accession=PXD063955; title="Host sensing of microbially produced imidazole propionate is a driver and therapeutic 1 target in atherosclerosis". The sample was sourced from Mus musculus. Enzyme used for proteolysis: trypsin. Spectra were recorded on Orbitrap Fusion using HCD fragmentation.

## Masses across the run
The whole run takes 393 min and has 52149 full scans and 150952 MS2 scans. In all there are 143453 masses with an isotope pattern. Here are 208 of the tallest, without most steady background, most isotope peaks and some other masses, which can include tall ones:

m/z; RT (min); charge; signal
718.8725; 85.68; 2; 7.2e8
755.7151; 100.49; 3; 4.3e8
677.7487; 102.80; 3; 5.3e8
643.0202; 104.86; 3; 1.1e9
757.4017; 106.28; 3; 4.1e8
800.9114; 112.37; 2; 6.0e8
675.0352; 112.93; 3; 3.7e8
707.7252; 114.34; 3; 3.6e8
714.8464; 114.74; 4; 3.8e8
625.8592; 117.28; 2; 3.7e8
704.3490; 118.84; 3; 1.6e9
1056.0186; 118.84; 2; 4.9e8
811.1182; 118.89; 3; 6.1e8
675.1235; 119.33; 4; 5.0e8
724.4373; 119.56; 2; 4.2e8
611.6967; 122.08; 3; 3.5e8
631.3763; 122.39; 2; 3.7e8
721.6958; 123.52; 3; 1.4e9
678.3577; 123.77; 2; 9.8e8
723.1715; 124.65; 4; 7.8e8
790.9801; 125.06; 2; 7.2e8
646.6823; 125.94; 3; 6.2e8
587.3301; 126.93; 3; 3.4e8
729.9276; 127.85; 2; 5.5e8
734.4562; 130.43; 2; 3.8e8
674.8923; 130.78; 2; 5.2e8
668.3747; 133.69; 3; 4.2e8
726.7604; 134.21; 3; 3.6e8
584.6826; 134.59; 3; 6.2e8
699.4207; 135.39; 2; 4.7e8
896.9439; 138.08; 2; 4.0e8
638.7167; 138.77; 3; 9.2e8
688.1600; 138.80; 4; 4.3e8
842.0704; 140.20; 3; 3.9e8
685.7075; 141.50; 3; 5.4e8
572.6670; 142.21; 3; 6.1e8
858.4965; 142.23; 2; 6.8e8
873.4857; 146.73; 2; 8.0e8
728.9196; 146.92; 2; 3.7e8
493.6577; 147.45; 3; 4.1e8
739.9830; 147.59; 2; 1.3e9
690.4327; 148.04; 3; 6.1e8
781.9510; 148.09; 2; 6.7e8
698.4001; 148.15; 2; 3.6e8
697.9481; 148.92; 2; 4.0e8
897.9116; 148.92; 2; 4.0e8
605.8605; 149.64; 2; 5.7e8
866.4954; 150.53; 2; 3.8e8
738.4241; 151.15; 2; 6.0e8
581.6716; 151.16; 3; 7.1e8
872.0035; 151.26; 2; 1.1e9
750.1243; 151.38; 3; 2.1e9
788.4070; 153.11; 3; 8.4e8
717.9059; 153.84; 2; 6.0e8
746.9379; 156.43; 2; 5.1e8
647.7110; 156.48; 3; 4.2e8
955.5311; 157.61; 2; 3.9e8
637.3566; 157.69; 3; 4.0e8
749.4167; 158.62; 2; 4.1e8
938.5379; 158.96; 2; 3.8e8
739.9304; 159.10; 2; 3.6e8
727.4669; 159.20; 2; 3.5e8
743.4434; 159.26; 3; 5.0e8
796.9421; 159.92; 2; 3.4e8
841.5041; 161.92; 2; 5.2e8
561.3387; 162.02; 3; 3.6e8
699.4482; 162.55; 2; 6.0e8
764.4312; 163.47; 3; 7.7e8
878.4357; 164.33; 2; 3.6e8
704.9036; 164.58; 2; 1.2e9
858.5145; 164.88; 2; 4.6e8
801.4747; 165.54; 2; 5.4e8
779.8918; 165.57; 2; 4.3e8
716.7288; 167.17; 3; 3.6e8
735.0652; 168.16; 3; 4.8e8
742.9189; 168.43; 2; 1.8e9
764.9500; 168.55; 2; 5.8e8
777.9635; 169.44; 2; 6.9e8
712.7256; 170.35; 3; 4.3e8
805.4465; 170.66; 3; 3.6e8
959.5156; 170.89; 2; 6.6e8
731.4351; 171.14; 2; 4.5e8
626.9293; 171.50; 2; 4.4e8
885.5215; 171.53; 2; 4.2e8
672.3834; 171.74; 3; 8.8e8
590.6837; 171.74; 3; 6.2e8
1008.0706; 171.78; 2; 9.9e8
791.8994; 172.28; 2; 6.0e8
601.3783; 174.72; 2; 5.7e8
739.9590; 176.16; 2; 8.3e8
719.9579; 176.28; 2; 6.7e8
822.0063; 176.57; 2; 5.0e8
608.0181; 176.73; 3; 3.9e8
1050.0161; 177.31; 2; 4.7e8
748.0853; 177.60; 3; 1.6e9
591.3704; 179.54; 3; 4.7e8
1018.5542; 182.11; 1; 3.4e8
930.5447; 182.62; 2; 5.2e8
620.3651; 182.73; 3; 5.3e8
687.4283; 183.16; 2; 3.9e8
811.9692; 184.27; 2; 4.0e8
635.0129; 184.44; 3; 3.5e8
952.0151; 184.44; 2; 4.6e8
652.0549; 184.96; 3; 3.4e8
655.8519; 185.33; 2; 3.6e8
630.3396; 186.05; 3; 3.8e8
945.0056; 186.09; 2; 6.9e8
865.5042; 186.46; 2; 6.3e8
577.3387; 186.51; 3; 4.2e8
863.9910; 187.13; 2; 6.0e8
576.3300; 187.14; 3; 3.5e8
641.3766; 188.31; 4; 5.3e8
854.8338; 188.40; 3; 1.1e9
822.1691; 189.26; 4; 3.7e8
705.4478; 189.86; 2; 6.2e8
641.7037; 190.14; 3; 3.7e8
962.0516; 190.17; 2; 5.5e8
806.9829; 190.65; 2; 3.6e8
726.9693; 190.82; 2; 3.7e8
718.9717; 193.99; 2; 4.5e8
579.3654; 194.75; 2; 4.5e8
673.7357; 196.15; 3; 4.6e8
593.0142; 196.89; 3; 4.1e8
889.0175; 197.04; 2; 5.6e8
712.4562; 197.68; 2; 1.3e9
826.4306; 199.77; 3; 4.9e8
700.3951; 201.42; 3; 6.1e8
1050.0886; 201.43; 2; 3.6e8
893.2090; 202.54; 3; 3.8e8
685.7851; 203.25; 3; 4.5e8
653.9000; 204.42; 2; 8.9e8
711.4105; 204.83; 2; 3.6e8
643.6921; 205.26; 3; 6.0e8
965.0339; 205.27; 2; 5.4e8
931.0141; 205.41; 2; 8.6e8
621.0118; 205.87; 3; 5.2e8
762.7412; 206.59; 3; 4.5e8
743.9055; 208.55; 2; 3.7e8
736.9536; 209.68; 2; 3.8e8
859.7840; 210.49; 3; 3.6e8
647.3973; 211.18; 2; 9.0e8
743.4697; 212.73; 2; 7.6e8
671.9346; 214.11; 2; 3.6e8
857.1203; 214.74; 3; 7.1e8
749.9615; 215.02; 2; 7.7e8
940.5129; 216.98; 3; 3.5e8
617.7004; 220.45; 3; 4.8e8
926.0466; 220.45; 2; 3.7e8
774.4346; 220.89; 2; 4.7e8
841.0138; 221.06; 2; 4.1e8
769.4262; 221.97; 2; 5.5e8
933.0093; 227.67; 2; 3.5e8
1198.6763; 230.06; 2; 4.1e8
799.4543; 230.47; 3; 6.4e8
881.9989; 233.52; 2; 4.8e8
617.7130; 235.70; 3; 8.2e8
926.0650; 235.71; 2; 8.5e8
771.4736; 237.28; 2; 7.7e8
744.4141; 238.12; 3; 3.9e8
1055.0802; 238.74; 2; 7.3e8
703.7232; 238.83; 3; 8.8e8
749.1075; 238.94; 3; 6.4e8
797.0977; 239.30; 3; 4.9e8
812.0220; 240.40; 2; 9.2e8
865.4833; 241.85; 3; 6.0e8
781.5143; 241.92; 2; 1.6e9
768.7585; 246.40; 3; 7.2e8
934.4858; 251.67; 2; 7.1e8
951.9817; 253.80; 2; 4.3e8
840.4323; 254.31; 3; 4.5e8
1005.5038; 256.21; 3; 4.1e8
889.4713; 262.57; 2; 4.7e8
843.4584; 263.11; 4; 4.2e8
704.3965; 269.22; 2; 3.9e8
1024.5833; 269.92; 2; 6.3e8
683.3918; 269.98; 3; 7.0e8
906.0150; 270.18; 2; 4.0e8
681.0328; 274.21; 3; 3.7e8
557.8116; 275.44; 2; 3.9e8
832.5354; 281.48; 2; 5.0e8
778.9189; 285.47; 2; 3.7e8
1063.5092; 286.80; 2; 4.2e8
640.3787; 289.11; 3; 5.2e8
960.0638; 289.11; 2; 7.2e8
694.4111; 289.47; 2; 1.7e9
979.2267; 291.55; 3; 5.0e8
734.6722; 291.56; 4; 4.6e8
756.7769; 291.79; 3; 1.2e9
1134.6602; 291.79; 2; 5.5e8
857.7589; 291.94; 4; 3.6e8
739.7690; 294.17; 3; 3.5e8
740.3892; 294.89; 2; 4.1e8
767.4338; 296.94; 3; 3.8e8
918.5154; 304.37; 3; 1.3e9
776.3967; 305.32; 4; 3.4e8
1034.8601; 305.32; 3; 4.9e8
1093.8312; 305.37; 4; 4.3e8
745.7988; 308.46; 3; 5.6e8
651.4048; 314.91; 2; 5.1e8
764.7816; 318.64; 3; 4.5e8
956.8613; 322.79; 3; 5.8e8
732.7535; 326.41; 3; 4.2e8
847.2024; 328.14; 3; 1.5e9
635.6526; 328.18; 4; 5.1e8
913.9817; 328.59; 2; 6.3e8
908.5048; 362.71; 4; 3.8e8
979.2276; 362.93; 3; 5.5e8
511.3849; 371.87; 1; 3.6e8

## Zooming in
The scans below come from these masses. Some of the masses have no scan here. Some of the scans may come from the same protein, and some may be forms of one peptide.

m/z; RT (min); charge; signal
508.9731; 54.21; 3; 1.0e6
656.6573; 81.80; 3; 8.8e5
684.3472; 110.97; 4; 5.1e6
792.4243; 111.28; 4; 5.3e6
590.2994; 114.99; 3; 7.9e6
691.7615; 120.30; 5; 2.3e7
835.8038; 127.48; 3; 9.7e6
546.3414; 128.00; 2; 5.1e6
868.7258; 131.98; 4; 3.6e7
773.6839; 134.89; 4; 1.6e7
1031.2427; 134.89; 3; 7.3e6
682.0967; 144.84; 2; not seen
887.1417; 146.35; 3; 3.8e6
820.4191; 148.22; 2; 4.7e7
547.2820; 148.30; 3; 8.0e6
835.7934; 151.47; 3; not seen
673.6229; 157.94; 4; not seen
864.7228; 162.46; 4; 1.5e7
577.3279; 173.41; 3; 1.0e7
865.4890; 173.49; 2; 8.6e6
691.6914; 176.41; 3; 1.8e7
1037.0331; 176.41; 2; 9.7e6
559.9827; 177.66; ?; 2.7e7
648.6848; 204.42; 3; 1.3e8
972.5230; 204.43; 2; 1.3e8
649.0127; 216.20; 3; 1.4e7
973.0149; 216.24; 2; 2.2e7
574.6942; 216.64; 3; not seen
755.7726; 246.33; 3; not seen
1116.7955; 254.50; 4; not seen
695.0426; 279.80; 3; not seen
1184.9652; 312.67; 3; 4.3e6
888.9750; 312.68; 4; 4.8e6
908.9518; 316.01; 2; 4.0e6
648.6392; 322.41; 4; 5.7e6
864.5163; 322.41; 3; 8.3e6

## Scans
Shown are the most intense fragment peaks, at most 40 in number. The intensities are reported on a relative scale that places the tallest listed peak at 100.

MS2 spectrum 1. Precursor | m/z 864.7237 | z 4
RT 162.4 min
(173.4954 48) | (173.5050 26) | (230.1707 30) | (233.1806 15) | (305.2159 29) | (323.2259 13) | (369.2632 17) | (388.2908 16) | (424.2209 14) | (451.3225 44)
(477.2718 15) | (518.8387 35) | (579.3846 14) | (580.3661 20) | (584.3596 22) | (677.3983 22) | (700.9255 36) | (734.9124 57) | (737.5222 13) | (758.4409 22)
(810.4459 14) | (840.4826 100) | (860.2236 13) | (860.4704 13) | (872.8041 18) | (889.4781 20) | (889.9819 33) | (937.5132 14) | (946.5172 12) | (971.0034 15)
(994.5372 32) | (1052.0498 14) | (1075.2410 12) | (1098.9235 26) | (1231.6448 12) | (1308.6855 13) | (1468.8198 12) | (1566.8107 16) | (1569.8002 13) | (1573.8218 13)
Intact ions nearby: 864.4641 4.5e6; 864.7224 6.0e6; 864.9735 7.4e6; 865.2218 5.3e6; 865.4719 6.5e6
Interpreted peaks: [(451.3225, "y1"), (580.3661, "y2"), (840.4826, "y4"), (700.9255, "y6++"), (758.4409, "y7++"), (937.5132, "y11++"), (994.5372, "y12++"), (1052.0498, "y13++"), (737.5222, "b1"), (369.2632, "b1++"), (518.8387, "b4++"), (584.3596, "b5++"), (677.3983, "b6++"), (1468.8198, "b7"), (734.9124, "b7++"), (971.0034, "b12++"), (872.8041, "b15+++"), (860.2236, "p-H2O++++"), (860.4704, "p-NH3++++"), (305.2159, "intact tag")]
Best match: (+304.21)-K(+304.21)LGEMWN(+0.98)NTAADDK(+304.21)QPYEK(+304.21)
Probability: 99%
From: High mobility group protein B1 (Hmgb1, P63158)

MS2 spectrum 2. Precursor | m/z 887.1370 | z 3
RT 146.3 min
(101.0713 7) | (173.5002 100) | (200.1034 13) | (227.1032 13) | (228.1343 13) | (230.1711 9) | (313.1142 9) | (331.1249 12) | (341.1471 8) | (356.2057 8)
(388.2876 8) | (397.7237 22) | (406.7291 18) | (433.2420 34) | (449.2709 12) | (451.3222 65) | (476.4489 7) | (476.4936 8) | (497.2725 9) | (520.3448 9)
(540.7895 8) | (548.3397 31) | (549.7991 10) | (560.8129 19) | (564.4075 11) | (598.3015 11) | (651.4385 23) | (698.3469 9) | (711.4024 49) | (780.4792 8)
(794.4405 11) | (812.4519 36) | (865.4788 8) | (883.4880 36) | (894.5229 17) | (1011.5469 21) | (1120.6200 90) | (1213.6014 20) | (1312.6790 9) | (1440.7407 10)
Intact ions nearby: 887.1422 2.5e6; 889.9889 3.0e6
Interpreted peaks: [(451.3222, "y1"), (564.4075, "y2"), (651.4385, "y3"), (780.4792, "y4"), (894.5229, "y5"), (1120.6200, "y7"), (560.8129, "y7++"), (449.2709, "b2"), (548.3397, "b3"), (711.4024, "b4"), (812.4519, "b5"), (883.4880, "b6"), (1011.5469, "b7"), (1213.6014, "b9"), (1312.6790, "b10"), (1440.7407, "b11"), (794.4405, "b5-H2O"), (865.4788, "b6-H2O"), (520.3448, "a3"), (200.1034, "internal-AQ"), (227.1032, "internal-PE"), (228.1343, "internal-VQ"), (313.1142, "internal-QSD-H2O"), (331.1249, "internal-QSD"), (341.1471, "internal-PEN"), (101.0713, "immonium Q")]
Best match: (+304.21)-GSVYTAQSDVQVPENESIK(+304.21)
Probability: 90%
From: Junctional adhesion molecule A (F11r, O88792)

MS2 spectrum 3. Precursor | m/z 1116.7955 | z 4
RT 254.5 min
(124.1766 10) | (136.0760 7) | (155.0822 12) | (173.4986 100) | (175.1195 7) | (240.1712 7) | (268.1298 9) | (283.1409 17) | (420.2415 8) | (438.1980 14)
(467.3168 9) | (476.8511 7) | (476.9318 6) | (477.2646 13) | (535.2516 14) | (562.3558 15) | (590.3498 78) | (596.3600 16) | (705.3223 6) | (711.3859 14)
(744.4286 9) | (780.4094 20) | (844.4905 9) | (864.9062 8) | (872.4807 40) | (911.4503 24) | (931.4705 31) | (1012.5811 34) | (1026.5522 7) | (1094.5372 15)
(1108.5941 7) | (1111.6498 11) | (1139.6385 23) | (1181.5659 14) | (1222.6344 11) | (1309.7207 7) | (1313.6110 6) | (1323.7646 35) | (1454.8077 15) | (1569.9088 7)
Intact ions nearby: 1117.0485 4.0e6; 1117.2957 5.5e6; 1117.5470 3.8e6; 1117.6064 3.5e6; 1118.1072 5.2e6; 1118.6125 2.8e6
Interpreted peaks: none
Best match: no confident match

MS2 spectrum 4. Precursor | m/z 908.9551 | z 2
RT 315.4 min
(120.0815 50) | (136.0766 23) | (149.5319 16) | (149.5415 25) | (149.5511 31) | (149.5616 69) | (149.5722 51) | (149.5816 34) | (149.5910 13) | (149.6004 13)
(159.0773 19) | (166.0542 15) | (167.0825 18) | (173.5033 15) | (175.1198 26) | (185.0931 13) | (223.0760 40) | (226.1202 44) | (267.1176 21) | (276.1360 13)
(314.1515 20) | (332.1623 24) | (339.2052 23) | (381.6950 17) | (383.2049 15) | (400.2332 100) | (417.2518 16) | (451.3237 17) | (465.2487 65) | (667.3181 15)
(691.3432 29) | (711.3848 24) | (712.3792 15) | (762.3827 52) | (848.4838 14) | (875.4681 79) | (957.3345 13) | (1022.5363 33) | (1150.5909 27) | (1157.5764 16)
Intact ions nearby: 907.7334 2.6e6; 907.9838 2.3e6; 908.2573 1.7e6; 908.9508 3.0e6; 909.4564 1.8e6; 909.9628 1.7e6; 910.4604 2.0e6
Interpreted peaks: [(175.1198, "y1"), (1022.5363, "y10"), (1150.5909, "y11"), (465.2487, "b1"), (667.3181, "b3"), (400.2332, "y4-H2O"), (120.0815, "immonium F")]
Best match: (+304.21)-C(+57.02)MAQVFATGEVSGR
Probability: 50%
Competing matches: anything else (50%)
From: Phenylethanolamine N-methyltransferase (Pnmt, P40935), if the peptide is right

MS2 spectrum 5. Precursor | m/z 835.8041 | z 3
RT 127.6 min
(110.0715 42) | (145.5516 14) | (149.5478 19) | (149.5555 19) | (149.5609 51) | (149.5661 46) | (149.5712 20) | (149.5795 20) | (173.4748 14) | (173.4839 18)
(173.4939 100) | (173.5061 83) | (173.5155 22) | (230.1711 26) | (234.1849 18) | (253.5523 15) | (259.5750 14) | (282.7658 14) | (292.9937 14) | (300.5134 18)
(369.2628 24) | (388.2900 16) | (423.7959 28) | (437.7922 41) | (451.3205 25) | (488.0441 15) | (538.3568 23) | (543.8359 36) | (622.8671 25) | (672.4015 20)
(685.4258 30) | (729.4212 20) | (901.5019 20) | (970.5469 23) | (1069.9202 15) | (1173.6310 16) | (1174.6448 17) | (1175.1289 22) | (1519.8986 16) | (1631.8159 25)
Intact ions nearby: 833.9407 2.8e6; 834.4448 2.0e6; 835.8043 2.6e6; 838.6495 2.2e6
Interpreted peaks: [(451.3205, "y1"), (538.3568, "y2"), (685.4258, "y3"), (901.5019, "y5"), (1631.8159, "y12"), (369.2628, "b1++"), (437.7922, "b2++"), (543.8359, "b4++"), (622.8671, "b6++"), (672.4015, "b7++"), (729.4212, "b8++"), (110.0715, "immonium H")]
Best match: (+304.21)-K(+304.21)HPDASVNFSEFSK(+304.21)
Probability: 99%
From: High mobility group protein B1 (Hmgb1, P63158)

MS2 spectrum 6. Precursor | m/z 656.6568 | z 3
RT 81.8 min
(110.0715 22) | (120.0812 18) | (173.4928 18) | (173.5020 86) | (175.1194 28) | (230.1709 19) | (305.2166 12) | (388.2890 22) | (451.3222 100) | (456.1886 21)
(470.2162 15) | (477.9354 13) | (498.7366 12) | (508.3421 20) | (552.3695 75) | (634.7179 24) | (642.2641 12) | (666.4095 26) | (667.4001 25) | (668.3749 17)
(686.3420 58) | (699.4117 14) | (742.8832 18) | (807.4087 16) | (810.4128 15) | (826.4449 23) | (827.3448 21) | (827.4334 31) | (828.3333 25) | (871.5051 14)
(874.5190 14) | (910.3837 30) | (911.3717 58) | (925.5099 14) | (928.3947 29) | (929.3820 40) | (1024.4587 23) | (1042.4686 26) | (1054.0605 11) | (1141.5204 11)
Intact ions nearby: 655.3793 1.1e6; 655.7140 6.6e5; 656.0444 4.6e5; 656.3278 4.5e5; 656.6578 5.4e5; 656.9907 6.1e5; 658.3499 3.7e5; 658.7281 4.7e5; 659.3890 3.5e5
Interpreted peaks: none
Best match: unknown

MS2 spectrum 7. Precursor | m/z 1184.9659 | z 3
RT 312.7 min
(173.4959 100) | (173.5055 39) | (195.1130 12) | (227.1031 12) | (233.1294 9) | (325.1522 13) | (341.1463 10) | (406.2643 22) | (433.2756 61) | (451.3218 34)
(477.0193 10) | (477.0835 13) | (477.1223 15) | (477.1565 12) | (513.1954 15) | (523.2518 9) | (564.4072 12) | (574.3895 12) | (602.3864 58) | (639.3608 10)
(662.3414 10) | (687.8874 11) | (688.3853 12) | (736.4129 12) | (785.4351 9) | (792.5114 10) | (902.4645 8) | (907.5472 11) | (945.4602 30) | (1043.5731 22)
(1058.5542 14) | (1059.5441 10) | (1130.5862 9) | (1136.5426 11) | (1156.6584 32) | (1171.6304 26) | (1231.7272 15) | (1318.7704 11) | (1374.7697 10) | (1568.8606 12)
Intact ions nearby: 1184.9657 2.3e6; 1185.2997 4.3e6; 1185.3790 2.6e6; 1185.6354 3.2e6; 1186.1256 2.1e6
Interpreted peaks: [(451.3218, "y1"), (564.4072, "y2"), (792.5114, "y4"), (907.5472, "y5"), (1231.7272, "y9"), (1318.7704, "y10"), (406.2643, "b1"), (602.3864, "b3"), (1043.5731, "b7"), (1156.6584, "b8"), (574.3895, "a3")]
Best match: (+304.21)-TPVPETNIPGSTPTMPYFSGPVADDLIK(+304.21)
Probability: 90%
From: Receptor-interacting serine/threonine-protein kinase 1 (Ripk1, Q60855)

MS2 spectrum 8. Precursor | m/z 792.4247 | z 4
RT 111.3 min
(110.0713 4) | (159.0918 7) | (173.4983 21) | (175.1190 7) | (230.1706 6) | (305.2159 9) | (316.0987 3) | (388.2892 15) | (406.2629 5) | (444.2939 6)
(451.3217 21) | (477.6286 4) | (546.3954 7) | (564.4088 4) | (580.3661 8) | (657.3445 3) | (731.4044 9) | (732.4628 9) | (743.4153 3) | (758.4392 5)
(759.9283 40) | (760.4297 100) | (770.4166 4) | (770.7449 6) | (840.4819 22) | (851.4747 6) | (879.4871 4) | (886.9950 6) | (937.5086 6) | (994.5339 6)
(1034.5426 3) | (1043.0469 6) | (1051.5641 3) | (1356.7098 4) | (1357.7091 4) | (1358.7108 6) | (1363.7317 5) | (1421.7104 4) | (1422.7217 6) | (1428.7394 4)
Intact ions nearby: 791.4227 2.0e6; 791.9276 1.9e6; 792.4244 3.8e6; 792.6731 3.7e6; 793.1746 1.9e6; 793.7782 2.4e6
Against scan 1, this peptide measures about 289.20 Da lighter. The peaks in common include scan 1's y1, y2, y4, y7++, y11++ and y12++.
Interpreted peaks: [(451.3217, "y1"), (580.3661, "y2"), (743.4153, "y3"), (840.4819, "y4"), (758.4392, "y7++"), (851.4747, "y9++"), (886.9950, "y10++"), (937.5086, "y11++"), (994.5339, "y12++"), (1051.5641, "y13++"), (546.3954, "b2"), (732.4628, "b4"), (879.4871, "b5"), (1043.0469, "y13-NH3++"), (159.0918, "immonium W"), (305.2159, "intact tag")]
Best match: K(+304.21)LGEM(+15.99)WNNTAADDK(+304.21)QPYEK(+304.21)
Probability: 95%
From: High mobility group protein B1 (Hmgb1, P63158)

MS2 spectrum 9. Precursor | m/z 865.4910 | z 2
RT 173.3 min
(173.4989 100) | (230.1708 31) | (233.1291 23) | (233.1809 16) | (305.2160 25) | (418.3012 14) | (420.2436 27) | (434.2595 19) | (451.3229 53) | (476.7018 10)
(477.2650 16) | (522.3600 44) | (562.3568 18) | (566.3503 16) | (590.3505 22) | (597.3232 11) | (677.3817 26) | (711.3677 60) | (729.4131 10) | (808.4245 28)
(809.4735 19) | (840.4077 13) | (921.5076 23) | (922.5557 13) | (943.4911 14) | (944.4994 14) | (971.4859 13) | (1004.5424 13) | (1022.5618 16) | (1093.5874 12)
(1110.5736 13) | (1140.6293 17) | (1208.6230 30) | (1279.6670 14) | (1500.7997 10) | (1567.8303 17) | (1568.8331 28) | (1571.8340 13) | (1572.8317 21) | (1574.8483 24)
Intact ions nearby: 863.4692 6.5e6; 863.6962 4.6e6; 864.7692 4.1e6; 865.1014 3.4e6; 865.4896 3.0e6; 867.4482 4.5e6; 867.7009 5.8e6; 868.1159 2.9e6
Interpreted peaks: [(451.3229, "y1"), (522.3600, "y2"), (809.4735, "y5"), (922.5557, "y6"), (1140.6293, "y8"), (420.2436, "b1"), (477.2650, "b2"), (590.3505, "b3"), (677.3817, "b4"), (808.4245, "b5"), (921.5076, "b6"), (1022.5618, "b7"), (1093.5874, "b8"), (1208.6230, "b9"), (1279.6670, "b10"), (1004.5424, "b7-H2O"), (562.3568, "a3"), (305.2160, "intact tag")]
Best match: (+304.21)-DGISMLTADAK(+304.21)
Probability: 99%
From: Junctional adhesion molecule A (F11r, O88792)

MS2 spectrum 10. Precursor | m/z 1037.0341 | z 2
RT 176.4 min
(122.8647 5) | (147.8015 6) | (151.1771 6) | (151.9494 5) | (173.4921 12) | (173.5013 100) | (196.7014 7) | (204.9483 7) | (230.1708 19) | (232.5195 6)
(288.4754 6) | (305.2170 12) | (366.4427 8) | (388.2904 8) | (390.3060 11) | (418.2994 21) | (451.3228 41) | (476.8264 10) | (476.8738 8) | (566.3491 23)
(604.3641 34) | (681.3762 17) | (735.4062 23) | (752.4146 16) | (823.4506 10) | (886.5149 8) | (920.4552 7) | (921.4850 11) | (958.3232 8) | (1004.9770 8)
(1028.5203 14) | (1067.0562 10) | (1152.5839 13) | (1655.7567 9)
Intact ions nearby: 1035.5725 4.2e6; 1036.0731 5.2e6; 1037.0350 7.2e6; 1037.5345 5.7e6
Interpreted peaks: [(451.3228, "y1"), (566.3491, "y2"), (681.3762, "y3"), (752.4146, "y4"), (823.4506, "y5"), (1152.5839, "y8"), (1655.7567, "y12"), (418.2994, "b1"), (604.3641, "b3"), (735.4062, "b4"), (921.4850, "b5"), (390.3060, "a1"), (1028.5203, "p-NH3++"), (305.2170, "intact tag")]
Best match: (+304.21)-LGEMWNNTAADDK(+304.21)
Probability: 99%
From: High mobility group protein B1 (Hmgb1, P63158)

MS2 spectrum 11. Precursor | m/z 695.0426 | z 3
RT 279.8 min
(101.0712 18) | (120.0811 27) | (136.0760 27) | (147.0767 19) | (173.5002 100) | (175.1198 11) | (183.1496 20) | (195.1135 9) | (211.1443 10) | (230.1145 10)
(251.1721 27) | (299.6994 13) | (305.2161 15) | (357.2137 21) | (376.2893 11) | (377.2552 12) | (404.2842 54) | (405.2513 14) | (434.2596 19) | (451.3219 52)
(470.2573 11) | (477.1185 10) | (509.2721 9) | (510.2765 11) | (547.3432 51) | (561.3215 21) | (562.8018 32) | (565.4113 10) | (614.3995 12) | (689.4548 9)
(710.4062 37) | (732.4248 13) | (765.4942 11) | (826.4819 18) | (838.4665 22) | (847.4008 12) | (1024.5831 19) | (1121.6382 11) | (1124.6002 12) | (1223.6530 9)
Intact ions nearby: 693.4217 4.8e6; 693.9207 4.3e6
Interpreted peaks: [(147.0767, "y1"), (357.2137, "y3"), (434.2596, "b1"), (547.3432, "b2"), (710.4062, "b3"), (838.4665, "b4"), (1124.6002, "b7"), (1223.6530, "b8"), (101.0712, "immonium Q"), (120.0811, "immonium F"), (136.0760, "immonium Y"), (305.2161, "intact tag")]
Best match: (+304.21)-EIYQTQGVFLDQPLQ
Probability: 99%
From: Triacylglycerol hydrolase DDHD2 (Ddhd2, Q80Y98)

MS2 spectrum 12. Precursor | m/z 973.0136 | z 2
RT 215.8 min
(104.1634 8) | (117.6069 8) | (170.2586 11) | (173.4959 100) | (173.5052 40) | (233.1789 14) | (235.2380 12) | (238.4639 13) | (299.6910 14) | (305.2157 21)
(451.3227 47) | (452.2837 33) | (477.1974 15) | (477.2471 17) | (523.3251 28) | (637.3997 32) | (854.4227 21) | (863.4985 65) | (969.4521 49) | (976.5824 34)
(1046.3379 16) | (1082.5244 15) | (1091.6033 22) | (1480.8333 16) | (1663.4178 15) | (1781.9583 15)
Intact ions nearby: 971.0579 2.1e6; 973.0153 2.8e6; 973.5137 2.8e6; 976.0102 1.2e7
Interpreted peaks: [(451.3227, "y1"), (637.3997, "y2"), (863.4985, "y4"), (976.5824, "y5"), (1091.6033, "y6"), (452.2837, "b1"), (523.3251, "b2"), (854.4227, "b5"), (969.4521, "b6"), (1082.5244, "b7"), (305.2157, "intact tag")]
Best match: (+304.21)-FASEN(+0.98)DLPEWK(+304.21)
Probability: 98%
From: Ran-specific GTPase-activating protein (Ranbp1, P34022)

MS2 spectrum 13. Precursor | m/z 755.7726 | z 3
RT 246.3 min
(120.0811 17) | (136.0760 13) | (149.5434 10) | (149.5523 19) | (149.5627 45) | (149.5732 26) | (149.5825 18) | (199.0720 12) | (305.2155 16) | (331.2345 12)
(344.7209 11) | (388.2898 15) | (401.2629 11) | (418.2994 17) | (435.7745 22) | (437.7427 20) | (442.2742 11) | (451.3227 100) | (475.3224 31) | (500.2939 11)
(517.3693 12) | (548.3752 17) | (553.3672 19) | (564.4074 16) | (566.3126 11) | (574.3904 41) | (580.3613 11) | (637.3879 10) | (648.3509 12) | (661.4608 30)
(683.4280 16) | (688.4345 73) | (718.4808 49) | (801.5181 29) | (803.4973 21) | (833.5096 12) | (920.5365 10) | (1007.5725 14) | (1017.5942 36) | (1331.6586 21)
Interpreted peaks: [(451.3227, "y1"), (564.4074, "y2"), (661.4608, "y3"), (331.2345, "y3++"), (718.4808, "y4"), (833.5096, "y5"), (920.5365, "y6"), (1007.5725, "y7"), (475.3224, "b2"), (574.3904, "b3"), (688.4345, "b4"), (801.5181, "b5"), (1017.5942, "b7"), (305.2155, "intact tag")]
Best match: (+304.21)-GIVNLSELQSSDGPLK(+304.21)
Probability: 99%
From: All trans-polyprenyl-diphosphate synthase PDSS2 (Pdss2, Q33DR3)

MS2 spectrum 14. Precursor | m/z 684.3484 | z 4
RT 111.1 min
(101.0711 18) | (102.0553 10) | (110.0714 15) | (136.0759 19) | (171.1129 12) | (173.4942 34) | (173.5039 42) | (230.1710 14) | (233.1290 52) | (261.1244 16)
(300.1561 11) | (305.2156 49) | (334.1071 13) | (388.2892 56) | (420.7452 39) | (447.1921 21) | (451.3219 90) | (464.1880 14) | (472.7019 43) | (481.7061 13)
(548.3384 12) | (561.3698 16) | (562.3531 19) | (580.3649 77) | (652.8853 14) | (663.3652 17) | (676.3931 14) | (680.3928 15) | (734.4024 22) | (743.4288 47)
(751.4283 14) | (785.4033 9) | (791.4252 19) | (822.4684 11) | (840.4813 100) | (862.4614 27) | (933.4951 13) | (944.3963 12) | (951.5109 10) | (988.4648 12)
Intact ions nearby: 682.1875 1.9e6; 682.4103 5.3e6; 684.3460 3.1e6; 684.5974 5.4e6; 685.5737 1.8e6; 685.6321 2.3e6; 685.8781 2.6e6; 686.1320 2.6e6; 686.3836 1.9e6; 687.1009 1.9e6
Relative to scan 8, this peptide measures about 432.31 Da lighter. Shared peaks include that scan's y1, y2, y3 and y4. Moved by the same mass: that scan's b4 to 300.1561 (b3 here), b5 to 447.1921 (b4 here).
Interpreted peaks: [(451.3219, "y1"), (580.3649, "y2"), (743.4288, "y3"), (840.4813, "y4"), (420.7452, "y4++"), (663.3652, "y12+++"), (171.1129, "b2"), (300.1561, "b3"), (447.1921, "b4"), (562.3531, "y2-H2O"), (822.4684, "y4-H2O"), (951.5109, "y5-NH3"), (944.3963, "b8-H2O"), (233.1290, "internal-PY-CO"), (261.1244, "internal-PY"), (334.1071, "internal-GEM(+15.99)"), (548.3384, "internal-DK(+304.21)"), (561.3698, "internal-K(+304.21)Q"), (676.3931, "internal-DK(+304.21)Q"), (734.4024, "internal-ADDK(+304.21)"), (791.4252, "internal-DDK(+304.21)Q"), (101.0711, "immonium Q"), (102.0553, "immonium E"), (136.0759, "immonium Y"), (305.2156, "intact tag")]
Best match: LGEM(+15.99)WNNTAADDK(+304.21)QPYEK(+304.21)
Probability: 90%
From: High mobility group protein B1 (Hmgb1, P63158)

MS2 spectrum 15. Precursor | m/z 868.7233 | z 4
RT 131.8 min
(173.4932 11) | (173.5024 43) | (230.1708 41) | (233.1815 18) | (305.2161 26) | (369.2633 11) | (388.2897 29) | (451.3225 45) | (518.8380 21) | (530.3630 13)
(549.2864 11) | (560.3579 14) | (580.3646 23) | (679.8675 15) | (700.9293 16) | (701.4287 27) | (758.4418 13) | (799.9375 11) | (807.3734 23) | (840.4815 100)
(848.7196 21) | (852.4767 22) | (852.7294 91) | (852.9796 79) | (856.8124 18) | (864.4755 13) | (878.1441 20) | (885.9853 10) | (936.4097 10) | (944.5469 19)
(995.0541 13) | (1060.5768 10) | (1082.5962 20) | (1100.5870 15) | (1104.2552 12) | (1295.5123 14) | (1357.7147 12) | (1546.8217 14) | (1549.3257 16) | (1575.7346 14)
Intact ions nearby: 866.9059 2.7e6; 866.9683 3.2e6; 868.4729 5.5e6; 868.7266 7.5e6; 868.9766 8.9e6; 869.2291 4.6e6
Compared with scan 1, this peptide measures about 16.00 Da heavier. The peaks in common include scan 1's b1++, b4++, y1, y2, y4, y6++ and y7++. Moved by the same mass, divided by the ion's charge: that scan's b15+++ to 878.1441.
Interpreted peaks: [(451.3225, "y1"), (580.3646, "y2"), (840.4815, "y4"), (700.9293, "y6++"), (758.4418, "y7++"), (369.2633, "b1++"), (518.8380, "b4++"), (799.9375, "b8++"), (885.9853, "b10++"), (878.1441, "b15+++"), (852.7294, "p-CH4SO++++"), (864.4755, "p-NH3++++"), (305.2161, "intact tag"), (701.4287, "y6++ 13C"), (852.9796, "p-CH4SO++++ 13C")]
Best match: (+304.21)-K(+304.21)LGEM(+15.99)WNN(+0.98)TAADDK(+304.21)QPYEK(+304.21)
Probability: 50%
Competing matches: (+304.21)-K(+304.21)LGEM(+15.99)WN(+0.98)NTAADDK(+304.21)QPYEK(+304.21) (40%)
From: High mobility group protein B1 (Hmgb1, P63158)

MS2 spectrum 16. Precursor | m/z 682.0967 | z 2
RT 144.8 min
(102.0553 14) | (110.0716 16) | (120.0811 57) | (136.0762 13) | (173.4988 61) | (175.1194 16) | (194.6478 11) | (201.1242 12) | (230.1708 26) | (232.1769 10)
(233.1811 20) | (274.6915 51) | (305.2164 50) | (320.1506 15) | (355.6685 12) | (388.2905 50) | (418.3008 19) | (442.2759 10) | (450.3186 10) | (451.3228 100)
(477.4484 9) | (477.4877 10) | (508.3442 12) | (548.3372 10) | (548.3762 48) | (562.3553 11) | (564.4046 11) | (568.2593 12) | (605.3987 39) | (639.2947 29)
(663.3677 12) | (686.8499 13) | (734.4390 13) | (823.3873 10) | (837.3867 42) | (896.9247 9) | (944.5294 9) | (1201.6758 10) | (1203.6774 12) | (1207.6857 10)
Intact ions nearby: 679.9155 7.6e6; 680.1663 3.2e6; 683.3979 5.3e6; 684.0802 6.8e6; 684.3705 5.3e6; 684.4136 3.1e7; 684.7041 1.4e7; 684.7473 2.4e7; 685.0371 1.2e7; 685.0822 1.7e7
Interpreted peaks: none
Best match: no peptide assigned

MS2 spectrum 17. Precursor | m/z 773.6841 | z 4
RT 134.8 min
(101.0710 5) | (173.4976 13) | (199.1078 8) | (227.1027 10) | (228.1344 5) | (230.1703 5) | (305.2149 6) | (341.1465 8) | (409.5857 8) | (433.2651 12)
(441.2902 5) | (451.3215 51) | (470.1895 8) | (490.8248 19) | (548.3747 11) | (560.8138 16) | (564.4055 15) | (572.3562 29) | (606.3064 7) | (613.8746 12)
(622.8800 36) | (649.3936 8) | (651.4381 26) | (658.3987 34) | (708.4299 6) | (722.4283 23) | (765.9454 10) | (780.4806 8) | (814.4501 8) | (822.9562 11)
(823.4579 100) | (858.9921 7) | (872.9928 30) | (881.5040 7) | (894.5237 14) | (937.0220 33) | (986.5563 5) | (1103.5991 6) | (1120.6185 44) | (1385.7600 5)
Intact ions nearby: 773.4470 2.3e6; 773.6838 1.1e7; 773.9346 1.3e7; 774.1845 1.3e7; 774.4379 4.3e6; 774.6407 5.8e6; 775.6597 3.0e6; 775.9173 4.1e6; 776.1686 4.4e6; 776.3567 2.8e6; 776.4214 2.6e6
Relative to scan 2, this peptide measures about 432.32 Da heavier. Shared peaks include that scan's y1, y2, y3, y4, y5, y7 and y7++.
Interpreted peaks: [(451.3215, "y1"), (564.4055, "y2"), (651.4381, "y3"), (780.4806, "y4"), (894.5237, "y5"), (1120.6185, "y7"), (560.8138, "y7++"), (441.2902, "b3++"), (490.8248, "b4++"), (572.3562, "b5++"), (622.8800, "b6++"), (658.3987, "b7++"), (722.4283, "b8++"), (765.9454, "b9++"), (823.4579, "b10++"), (872.9928, "b11++"), (937.0220, "b12++"), (986.5563, "b13++"), (1103.5991, "y7-NH3"), (613.8746, "b6-H2O++"), (649.3936, "b7-H2O++"), (814.4501, "b10-H2O++"), (199.1078, "internal-PE-CO"), (227.1027, "internal-PE"), (228.1344, "internal-VQ"), (341.1465, "internal-PEN"), (470.1895, "internal-PENE"), (101.0710, "immonium Q"), (305.2149, "intact tag")]
Best match: (+304.21)-K(+304.21)GSVYTAQSDVQVPENESIK(+304.21)
Probability: 99%
From: Junctional adhesion molecule A (F11r, O88792)

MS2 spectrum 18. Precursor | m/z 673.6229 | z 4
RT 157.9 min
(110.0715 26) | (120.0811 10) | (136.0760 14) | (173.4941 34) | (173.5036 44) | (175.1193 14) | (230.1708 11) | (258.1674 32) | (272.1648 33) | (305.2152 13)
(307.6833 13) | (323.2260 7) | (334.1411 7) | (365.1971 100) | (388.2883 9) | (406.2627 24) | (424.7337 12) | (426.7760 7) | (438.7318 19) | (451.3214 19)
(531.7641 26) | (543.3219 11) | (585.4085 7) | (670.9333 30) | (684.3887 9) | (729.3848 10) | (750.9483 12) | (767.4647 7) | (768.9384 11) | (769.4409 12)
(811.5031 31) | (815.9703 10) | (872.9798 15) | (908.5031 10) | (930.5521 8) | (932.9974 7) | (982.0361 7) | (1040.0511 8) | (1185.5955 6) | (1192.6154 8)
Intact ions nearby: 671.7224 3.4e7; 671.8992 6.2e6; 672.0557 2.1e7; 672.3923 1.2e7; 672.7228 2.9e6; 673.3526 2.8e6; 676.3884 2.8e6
Interpreted peaks: [(175.1193, "y1"), (585.4085, "y5"), (811.5031, "y7"), (670.9333, "y9++"), (750.9483, "y10++"), (872.9798, "y12++"), (908.5031, "y13++"), (982.0361, "y14++"), (406.2627, "b1"), (543.3219, "b2"), (272.1648, "b2++"), (307.6833, "b3++"), (729.3848, "b4"), (365.1971, "b4++"), (438.7318, "b5++"), (531.7641, "b7++"), (334.1411, "internal-ADF"), (110.0715, "immonium H"), (120.0811, "immonium F"), (305.2152, "intact tag")]
Best match: (+304.21)-THADFADEC(+57.02)PK(+304.21)PELLAIR
Probability: 90%
From: Ran-specific GTPase-activating protein (Ranbp1, P34022)

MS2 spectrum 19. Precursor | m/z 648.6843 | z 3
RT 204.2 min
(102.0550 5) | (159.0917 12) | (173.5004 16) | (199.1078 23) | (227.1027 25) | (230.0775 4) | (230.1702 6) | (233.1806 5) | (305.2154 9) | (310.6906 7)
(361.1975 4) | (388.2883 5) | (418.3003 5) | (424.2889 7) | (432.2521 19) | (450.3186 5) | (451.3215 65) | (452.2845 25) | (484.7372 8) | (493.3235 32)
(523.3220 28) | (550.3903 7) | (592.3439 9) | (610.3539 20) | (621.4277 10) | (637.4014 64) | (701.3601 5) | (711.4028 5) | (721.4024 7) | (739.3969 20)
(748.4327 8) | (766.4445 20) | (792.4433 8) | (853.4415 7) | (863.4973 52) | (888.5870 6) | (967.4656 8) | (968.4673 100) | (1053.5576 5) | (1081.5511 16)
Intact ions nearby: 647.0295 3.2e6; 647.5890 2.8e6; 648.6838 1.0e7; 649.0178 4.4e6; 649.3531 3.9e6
Compared with scan 12, the neutral mass is about 0.98 Da lighter. The peaks in common include that scan's b1, b2, y1, y2 and y4. Shifted by that mass: scan 12's b5 to 853.4415, b6 to 968.4673, b7 to 1081.5511.
Interpreted peaks: [(451.3215, "y1"), (637.4014, "y2"), (766.4445, "y3"), (863.4973, "y4"), (432.2521, "y4++"), (452.2845, "b1"), (523.3220, "b2"), (610.3539, "b3"), (739.3969, "b4"), (853.4415, "b5"), (968.4673, "b6"), (1081.5511, "b7"), (310.6906, "y2-NH3++"), (748.4327, "y3-H2O"), (592.3439, "b3-H2O"), (424.2889, "a1"), (711.4028, "a4"), (1053.5576, "a7"), (199.1078, "internal-PE-CO"), (227.1027, "internal-PE"), (230.0775, "internal-ND"), (102.0550, "immonium E"), (159.0917, "immonium W"), (305.2154, "intact tag")]
Best match: (+304.21)-FASENDLPEWK(+304.21)
Probability: 99%
From: Ran-specific GTPase-activating protein (Ranbp1, P34022)

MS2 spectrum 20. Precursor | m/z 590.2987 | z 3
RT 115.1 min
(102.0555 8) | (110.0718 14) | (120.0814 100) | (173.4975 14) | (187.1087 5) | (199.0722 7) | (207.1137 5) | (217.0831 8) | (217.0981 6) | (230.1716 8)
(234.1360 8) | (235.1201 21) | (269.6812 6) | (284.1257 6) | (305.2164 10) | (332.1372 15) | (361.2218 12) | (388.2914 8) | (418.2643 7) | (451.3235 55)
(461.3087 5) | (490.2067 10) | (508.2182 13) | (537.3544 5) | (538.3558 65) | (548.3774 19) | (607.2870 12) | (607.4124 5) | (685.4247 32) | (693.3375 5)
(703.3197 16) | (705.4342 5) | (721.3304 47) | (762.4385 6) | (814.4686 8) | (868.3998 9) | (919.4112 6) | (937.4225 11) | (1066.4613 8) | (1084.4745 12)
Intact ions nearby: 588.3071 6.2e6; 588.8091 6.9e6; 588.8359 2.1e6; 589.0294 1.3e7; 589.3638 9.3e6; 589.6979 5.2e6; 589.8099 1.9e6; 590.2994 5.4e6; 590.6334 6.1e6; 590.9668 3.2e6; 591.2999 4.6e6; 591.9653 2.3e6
Compared with scan 5, this peptide measures about 736.52 Da lighter. The peaks in common include that scan's y1, y2 and y3.
Interpreted peaks: [(451.3235, "y1"), (538.3558, "y2"), (269.6812, "y2++"), (685.4247, "y3"), (814.4686, "y4"), (235.1201, "b2"), (508.2182, "b5"), (607.2870, "b6"), (721.3304, "b7"), (868.3998, "b8"), (1084.4745, "b10"), (332.1372, "b3-H2O"), (490.2067, "b5-H2O"), (703.3197, "b7-H2O"), (937.4225, "b9-H2O"), (1066.4613, "b10-H2O"), (693.3375, "a7"), (187.1087, "internal-SV"), (199.0722, "internal-SE-H2O"), (217.0831, "internal-SE"), (284.1257, "internal-PDA"), (102.0555, "immonium E"), (110.0718, "immonium H"), (120.0814, "immonium F"), (305.2164, "intact tag")]
Best match: HPDASVNFSEFSK(+304.21)
Probability: 99%
From: High mobility group protein B1 (Hmgb1, P63158)

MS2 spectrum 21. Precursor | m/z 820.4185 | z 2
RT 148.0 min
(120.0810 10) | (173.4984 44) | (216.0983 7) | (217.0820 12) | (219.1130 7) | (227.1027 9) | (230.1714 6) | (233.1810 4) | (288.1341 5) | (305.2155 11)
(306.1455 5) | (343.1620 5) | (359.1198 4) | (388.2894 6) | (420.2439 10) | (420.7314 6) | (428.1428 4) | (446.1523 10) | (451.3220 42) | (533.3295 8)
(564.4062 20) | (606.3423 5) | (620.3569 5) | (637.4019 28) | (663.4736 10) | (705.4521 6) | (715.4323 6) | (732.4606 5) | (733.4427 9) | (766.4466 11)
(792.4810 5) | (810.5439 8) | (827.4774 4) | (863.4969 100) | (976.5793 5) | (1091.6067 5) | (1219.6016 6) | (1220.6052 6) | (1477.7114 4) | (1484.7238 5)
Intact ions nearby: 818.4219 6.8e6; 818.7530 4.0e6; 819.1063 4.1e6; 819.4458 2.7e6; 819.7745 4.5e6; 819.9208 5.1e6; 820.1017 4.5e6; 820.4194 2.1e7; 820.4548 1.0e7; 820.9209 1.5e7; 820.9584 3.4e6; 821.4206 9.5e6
Relative to scan 19, this peptide measures about 304.21 Da lighter. The peaks in common include scan 19's y1, y2, y3 and y4. Shifted by that mass: that scan's b2 to 219.1130, b3 to 306.1455.
Interpreted peaks: [(451.3220, "y1"), (637.4019, "y2"), (766.4466, "y3"), (863.4969, "y4"), (976.5793, "y5"), (1091.6067, "y6"), (219.1130, "b2"), (306.1455, "b3"), (288.1341, "b3-H2O"), (217.0820, "internal-SE"), (227.1027, "internal-PE"), (343.1620, "internal-NDL"), (359.1198, "internal-END"), (446.1523, "internal-SEND"), (120.0810, "immonium F"), (305.2155, "intact tag")]
Best match: FASENDLPEWK(+304.21)
Probability: 99%
From: Ran-specific GTPase-activating protein (Ranbp1, P34022)

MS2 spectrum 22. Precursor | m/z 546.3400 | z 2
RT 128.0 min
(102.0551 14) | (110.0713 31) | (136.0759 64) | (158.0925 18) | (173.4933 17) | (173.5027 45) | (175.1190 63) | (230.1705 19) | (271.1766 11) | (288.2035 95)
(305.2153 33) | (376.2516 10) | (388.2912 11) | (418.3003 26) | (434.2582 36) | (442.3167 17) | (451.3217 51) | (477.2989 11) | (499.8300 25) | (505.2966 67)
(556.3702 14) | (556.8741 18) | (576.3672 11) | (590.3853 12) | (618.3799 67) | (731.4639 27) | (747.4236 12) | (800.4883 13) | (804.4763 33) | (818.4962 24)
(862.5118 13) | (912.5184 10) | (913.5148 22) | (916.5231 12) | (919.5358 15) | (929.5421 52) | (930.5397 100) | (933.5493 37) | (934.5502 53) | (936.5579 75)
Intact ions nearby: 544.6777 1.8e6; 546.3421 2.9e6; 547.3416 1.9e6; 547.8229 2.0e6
Interpreted peaks: [(175.1190, "y1"), (418.3003, "b1"), (618.3799, "b3"), (731.4639, "b4"), (818.4962, "b5"), (158.0925, "y1-NH3"), (800.4883, "b5-H2O"), (590.3853, "a3"), (102.0551, "immonium E"), (305.2153, "intact tag")]
Best match: (+304.21)-LEALSVR
Probability: 85%
Competing matches: anything else (15%)
From: Ran-specific GTPase-activating protein (Ranbp1, P34022)

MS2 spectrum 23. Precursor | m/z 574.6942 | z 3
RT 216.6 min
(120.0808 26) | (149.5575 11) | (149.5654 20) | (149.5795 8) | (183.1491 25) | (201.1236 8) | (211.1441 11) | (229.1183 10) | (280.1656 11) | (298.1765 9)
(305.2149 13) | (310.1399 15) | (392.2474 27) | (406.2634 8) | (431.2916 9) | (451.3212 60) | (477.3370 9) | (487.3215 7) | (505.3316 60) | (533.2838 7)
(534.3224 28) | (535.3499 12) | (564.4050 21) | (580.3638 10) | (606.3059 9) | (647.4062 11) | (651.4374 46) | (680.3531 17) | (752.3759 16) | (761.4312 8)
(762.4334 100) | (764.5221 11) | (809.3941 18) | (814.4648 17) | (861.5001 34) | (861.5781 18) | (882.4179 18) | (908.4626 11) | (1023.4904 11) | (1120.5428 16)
Interpreted peaks: [(451.3212, "y1"), (564.4050, "y2"), (651.4374, "y3"), (764.5221, "y4"), (861.5781, "y5"), (431.2916, "y5++"), (406.2634, "b1"), (534.3224, "b2"), (647.4062, "b3"), (762.4334, "b4"), (861.5001, "b5"), (183.1491, "internal-PL-CO"), (201.1236, "internal-LS"), (211.1441, "internal-PL"), (229.1183, "internal-ID"), (280.1656, "internal-PLS-H2O"), (298.1765, "internal-PLS"), (305.2149, "intact tag")]
Best match: (+304.21)-TQIDVPLSLK(+304.21)
Probability: 99%
From: Receptor-interacting serine/threonine-protein kinase 1 (Ripk1, Q60855)

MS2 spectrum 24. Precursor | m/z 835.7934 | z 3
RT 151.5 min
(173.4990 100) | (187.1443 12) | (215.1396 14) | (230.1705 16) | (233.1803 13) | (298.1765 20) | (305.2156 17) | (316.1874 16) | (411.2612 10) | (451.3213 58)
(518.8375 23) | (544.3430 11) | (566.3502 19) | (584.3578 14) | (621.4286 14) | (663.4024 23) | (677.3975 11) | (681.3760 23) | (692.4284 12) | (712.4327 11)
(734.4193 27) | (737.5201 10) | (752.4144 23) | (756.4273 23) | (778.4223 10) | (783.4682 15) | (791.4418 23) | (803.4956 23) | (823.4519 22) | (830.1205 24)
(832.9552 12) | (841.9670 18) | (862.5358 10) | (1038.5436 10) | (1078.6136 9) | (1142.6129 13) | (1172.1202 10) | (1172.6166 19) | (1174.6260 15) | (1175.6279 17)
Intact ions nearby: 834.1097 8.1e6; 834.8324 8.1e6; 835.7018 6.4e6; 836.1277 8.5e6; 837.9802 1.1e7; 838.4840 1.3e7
Compared with scan 10, this peptide measures about 432.30 Da heavier. Shared peaks include that scan's y1, y2, y3, y4 and y5.
Interpreted peaks: [(451.3213, "y1"), (566.3502, "y2"), (681.3760, "y3"), (752.4144, "y4"), (823.4519, "y5"), (1038.5436, "y7"), (737.5201, "b1"), (518.8375, "b4++"), (584.3578, "b5++"), (677.3975, "b6++"), (734.4193, "b7++"), (791.4418, "b8++"), (841.9670, "b9++"), (832.9552, "b9-H2O++"), (830.1205, "p-NH3+++"), (305.2156, "intact tag")]
Best match: (+304.21)-K(+304.21)LGEMWNNTAADDK(+304.21)
Probability: 99%
From: High mobility group protein B1 (Hmgb1, P63158)
Probably mixed in: (+304.21)-APAPAAPAAAEPQAEAPAAAASSEQSVAVK(+304.21) [z=4] - b3 544.3430, y3 621.4286, b5 712.4327, b6 783.4682

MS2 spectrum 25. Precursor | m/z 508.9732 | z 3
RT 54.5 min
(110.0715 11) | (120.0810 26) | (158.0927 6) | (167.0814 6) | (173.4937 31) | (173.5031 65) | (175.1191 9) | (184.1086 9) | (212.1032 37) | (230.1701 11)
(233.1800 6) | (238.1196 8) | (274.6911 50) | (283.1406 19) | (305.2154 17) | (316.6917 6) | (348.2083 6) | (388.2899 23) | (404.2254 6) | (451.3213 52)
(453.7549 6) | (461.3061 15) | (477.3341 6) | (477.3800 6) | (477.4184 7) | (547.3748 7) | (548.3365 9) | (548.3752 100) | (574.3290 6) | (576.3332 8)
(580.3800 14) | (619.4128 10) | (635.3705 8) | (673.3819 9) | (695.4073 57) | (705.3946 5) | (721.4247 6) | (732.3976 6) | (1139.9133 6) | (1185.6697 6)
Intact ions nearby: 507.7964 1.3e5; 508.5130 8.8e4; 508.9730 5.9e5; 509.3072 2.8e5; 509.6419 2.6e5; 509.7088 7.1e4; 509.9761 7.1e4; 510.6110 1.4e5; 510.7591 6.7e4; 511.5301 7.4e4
Interpreted peaks: [(451.3213, "y1"), (548.3752, "y2"), (274.6911, "y2++"), (619.4128, "y3"), (580.3800, "b2"), (695.4073, "b3"), (348.2083, "b3++"), (453.7549, "b5++"), (184.1086, "internal-PN-CO"), (212.1032, "internal-PN"), (283.1406, "internal-PNA"), (548.3365, "internal-K(+304.21)D"), (120.0810, "immonium F"), (305.2154, "intact tag")]
Best match: FK(+304.21)DPNAPK(+304.21)
Probability: 98%
From: High mobility group protein B1 (Hmgb1, P63158)

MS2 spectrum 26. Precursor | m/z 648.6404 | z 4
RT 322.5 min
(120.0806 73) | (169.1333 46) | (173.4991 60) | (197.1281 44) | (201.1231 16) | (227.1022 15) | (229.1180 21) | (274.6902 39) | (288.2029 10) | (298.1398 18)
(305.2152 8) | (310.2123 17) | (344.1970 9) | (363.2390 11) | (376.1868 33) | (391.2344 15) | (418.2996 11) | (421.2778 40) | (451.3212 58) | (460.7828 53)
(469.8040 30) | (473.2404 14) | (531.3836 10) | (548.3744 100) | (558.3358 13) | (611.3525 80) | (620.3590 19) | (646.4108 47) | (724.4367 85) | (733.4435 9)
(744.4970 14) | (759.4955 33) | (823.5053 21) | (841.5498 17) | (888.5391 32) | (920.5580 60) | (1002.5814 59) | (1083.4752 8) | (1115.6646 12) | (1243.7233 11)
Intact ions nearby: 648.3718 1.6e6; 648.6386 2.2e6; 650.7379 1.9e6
Interpreted peaks: [(451.3212, "y1"), (548.3744, "y2"), (274.6902, "y2++"), (744.4970, "y4"), (841.5498, "y5"), (421.2778, "y5++"), (469.8040, "y6++"), (418.2996, "b1"), (531.3836, "b2"), (646.4108, "b3"), (759.4955, "b4"), (888.5391, "b5"), (1002.5814, "b6"), (1115.6646, "b7"), (1243.7233, "b8"), (169.1333, "internal-PV-CO"), (197.1281, "internal-PV"), (201.1231, "internal-LD-CO"), (227.1022, "internal-PE"), (229.1180, "internal-LD"), (298.1398, "internal-PEA"), (391.2344, "internal-PPPV"), (305.2152, "intact tag")]
Best match: (+304.21)-LLDLENIQIPEAPPPVPK(+304.21)
Probability: 99%
From: Engulfment and cell motility protein 2 (Elmo2, Q8BHL5)

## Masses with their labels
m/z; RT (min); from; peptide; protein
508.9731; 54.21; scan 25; FK(+304.21)DPNAPK(+304.21); Hmgb1
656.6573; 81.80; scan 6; unassigned; -
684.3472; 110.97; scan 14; LGEM(+15.99)WNNTAADDK(+304.21)QPYEK(+304.21); Hmgb1
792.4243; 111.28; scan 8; K(+304.21)LGEM(+15.99)WNNTAADDK(+304.21)QPYEK(+304.21); Hmgb1
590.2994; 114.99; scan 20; HPDASVNFSEFSK(+304.21); Hmgb1
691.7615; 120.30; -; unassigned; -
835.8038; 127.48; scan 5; (+304.21)-K(+304.21)HPDASVNFSEFSK(+304.21); Hmgb1
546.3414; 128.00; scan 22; (+304.21)-LEALSVR; Ranbp1
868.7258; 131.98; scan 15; (+304.21)-K(+304.21)LGEM(+15.99)WNN(+0.98)TAADDK(+304.21)QPYEK(+304.21) (site uncertain); Hmgb1
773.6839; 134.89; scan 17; (+304.21)-K(+304.21)GSVYTAQSDVQVPENESIK(+304.21); F11r
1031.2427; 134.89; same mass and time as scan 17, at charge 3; (+304.21)-K(+304.21)GSVYTAQSDVQVPENESIK(+304.21); F11r
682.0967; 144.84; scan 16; unassigned; -
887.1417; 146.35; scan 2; (+304.21)-GSVYTAQSDVQVPENESIK(+304.21); F11r
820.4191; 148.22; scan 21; FASENDLPEWK(+304.21); Ranbp1
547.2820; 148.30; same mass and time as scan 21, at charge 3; FASENDLPEWK(+304.21); Ranbp1
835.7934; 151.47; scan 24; (+304.21)-K(+304.21)LGEMWNNTAADDK(+304.21); Hmgb1
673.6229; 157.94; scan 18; (+304.21)-THADFADEC(+57.02)PK(+304.21)PELLAIR; Ranbp1
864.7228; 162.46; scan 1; (+304.21)-K(+304.21)LGEMWN(+0.98)NTAADDK(+304.21)QPYEK(+304.21); Hmgb1
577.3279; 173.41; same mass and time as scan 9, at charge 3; (+304.21)-DGISMLTADAK(+304.21); F11r
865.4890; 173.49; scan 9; (+304.21)-DGISMLTADAK(+304.21); F11r
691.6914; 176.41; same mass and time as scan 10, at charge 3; (+304.21)-LGEMWNNTAADDK(+304.21); Hmgb1
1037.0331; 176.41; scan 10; (+304.21)-LGEMWNNTAADDK(+304.21); Hmgb1
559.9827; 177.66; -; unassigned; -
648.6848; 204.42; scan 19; (+304.21)-FASENDLPEWK(+304.21); Ranbp1
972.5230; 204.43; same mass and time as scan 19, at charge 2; (+304.21)-FASENDLPEWK(+304.21); Ranbp1
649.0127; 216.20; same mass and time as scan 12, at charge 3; (+304.21)-FASEN(+0.98)DLPEWK(+304.21); Ranbp1
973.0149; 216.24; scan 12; (+304.21)-FASEN(+0.98)DLPEWK(+304.21); Ranbp1
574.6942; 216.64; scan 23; (+304.21)-TQIDVPLSLK(+304.21); Ripk1
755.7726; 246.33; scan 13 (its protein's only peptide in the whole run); (+304.21)-GIVNLSELQSSDGPLK(+304.21); Pdss2 (rests on one peptide)
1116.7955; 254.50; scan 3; unassigned; -
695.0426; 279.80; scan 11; (+304.21)-EIYQTQGVFLDQPLQ; Ddhd2
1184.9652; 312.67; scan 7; (+304.21)-TPVPETNIPGSTPTMPYFSGPVADDLIK(+304.21); Ripk1
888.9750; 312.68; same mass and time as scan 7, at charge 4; (+304.21)-TPVPETNIPGSTPTMPYFSGPVADDLIK(+304.21); Ripk1
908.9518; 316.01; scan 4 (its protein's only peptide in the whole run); (+304.21)-C(+57.02)MAQVFATGEVSGR (uncertain); Pnmt, if the peptide is right (rests on one peptide)
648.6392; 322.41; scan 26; (+304.21)-LLDLENIQIPEAPPPVPK(+304.21); Elmo2
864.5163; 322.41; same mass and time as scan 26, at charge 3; (+304.21)-LLDLENIQIPEAPPPVPK(+304.21); Elmo2

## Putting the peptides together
- Scans 1, 5, 8, 10, 14, 15, 20, 24 and 25: 7 peptides of High mobility group protein B1 (Hmgb1, P63158). These scans cover residues 30-43, 89-96 and 128-146 of its 215 residues.
- Scans 2, 9 and 17: 3 peptides of Junctional adhesion molecule A (F11r, O88792). These scans cover residues 27-46 and 168-178 of its 300 residues.
- Scans 7 and 23: 2 peptides of Receptor-interacting serine/threonine-protein kinase 1 (Ripk1, Q60855). These scans cover residues 106-115 and 492-519 of its 656 residues.
- Scans 12, 18, 19, 21 and 22: 3 peptides of Ran-specific GTPase-activating protein (Ranbp1, P34022). These scans cover residues 58-68, 124-141 and 183-189 of its 203 residues.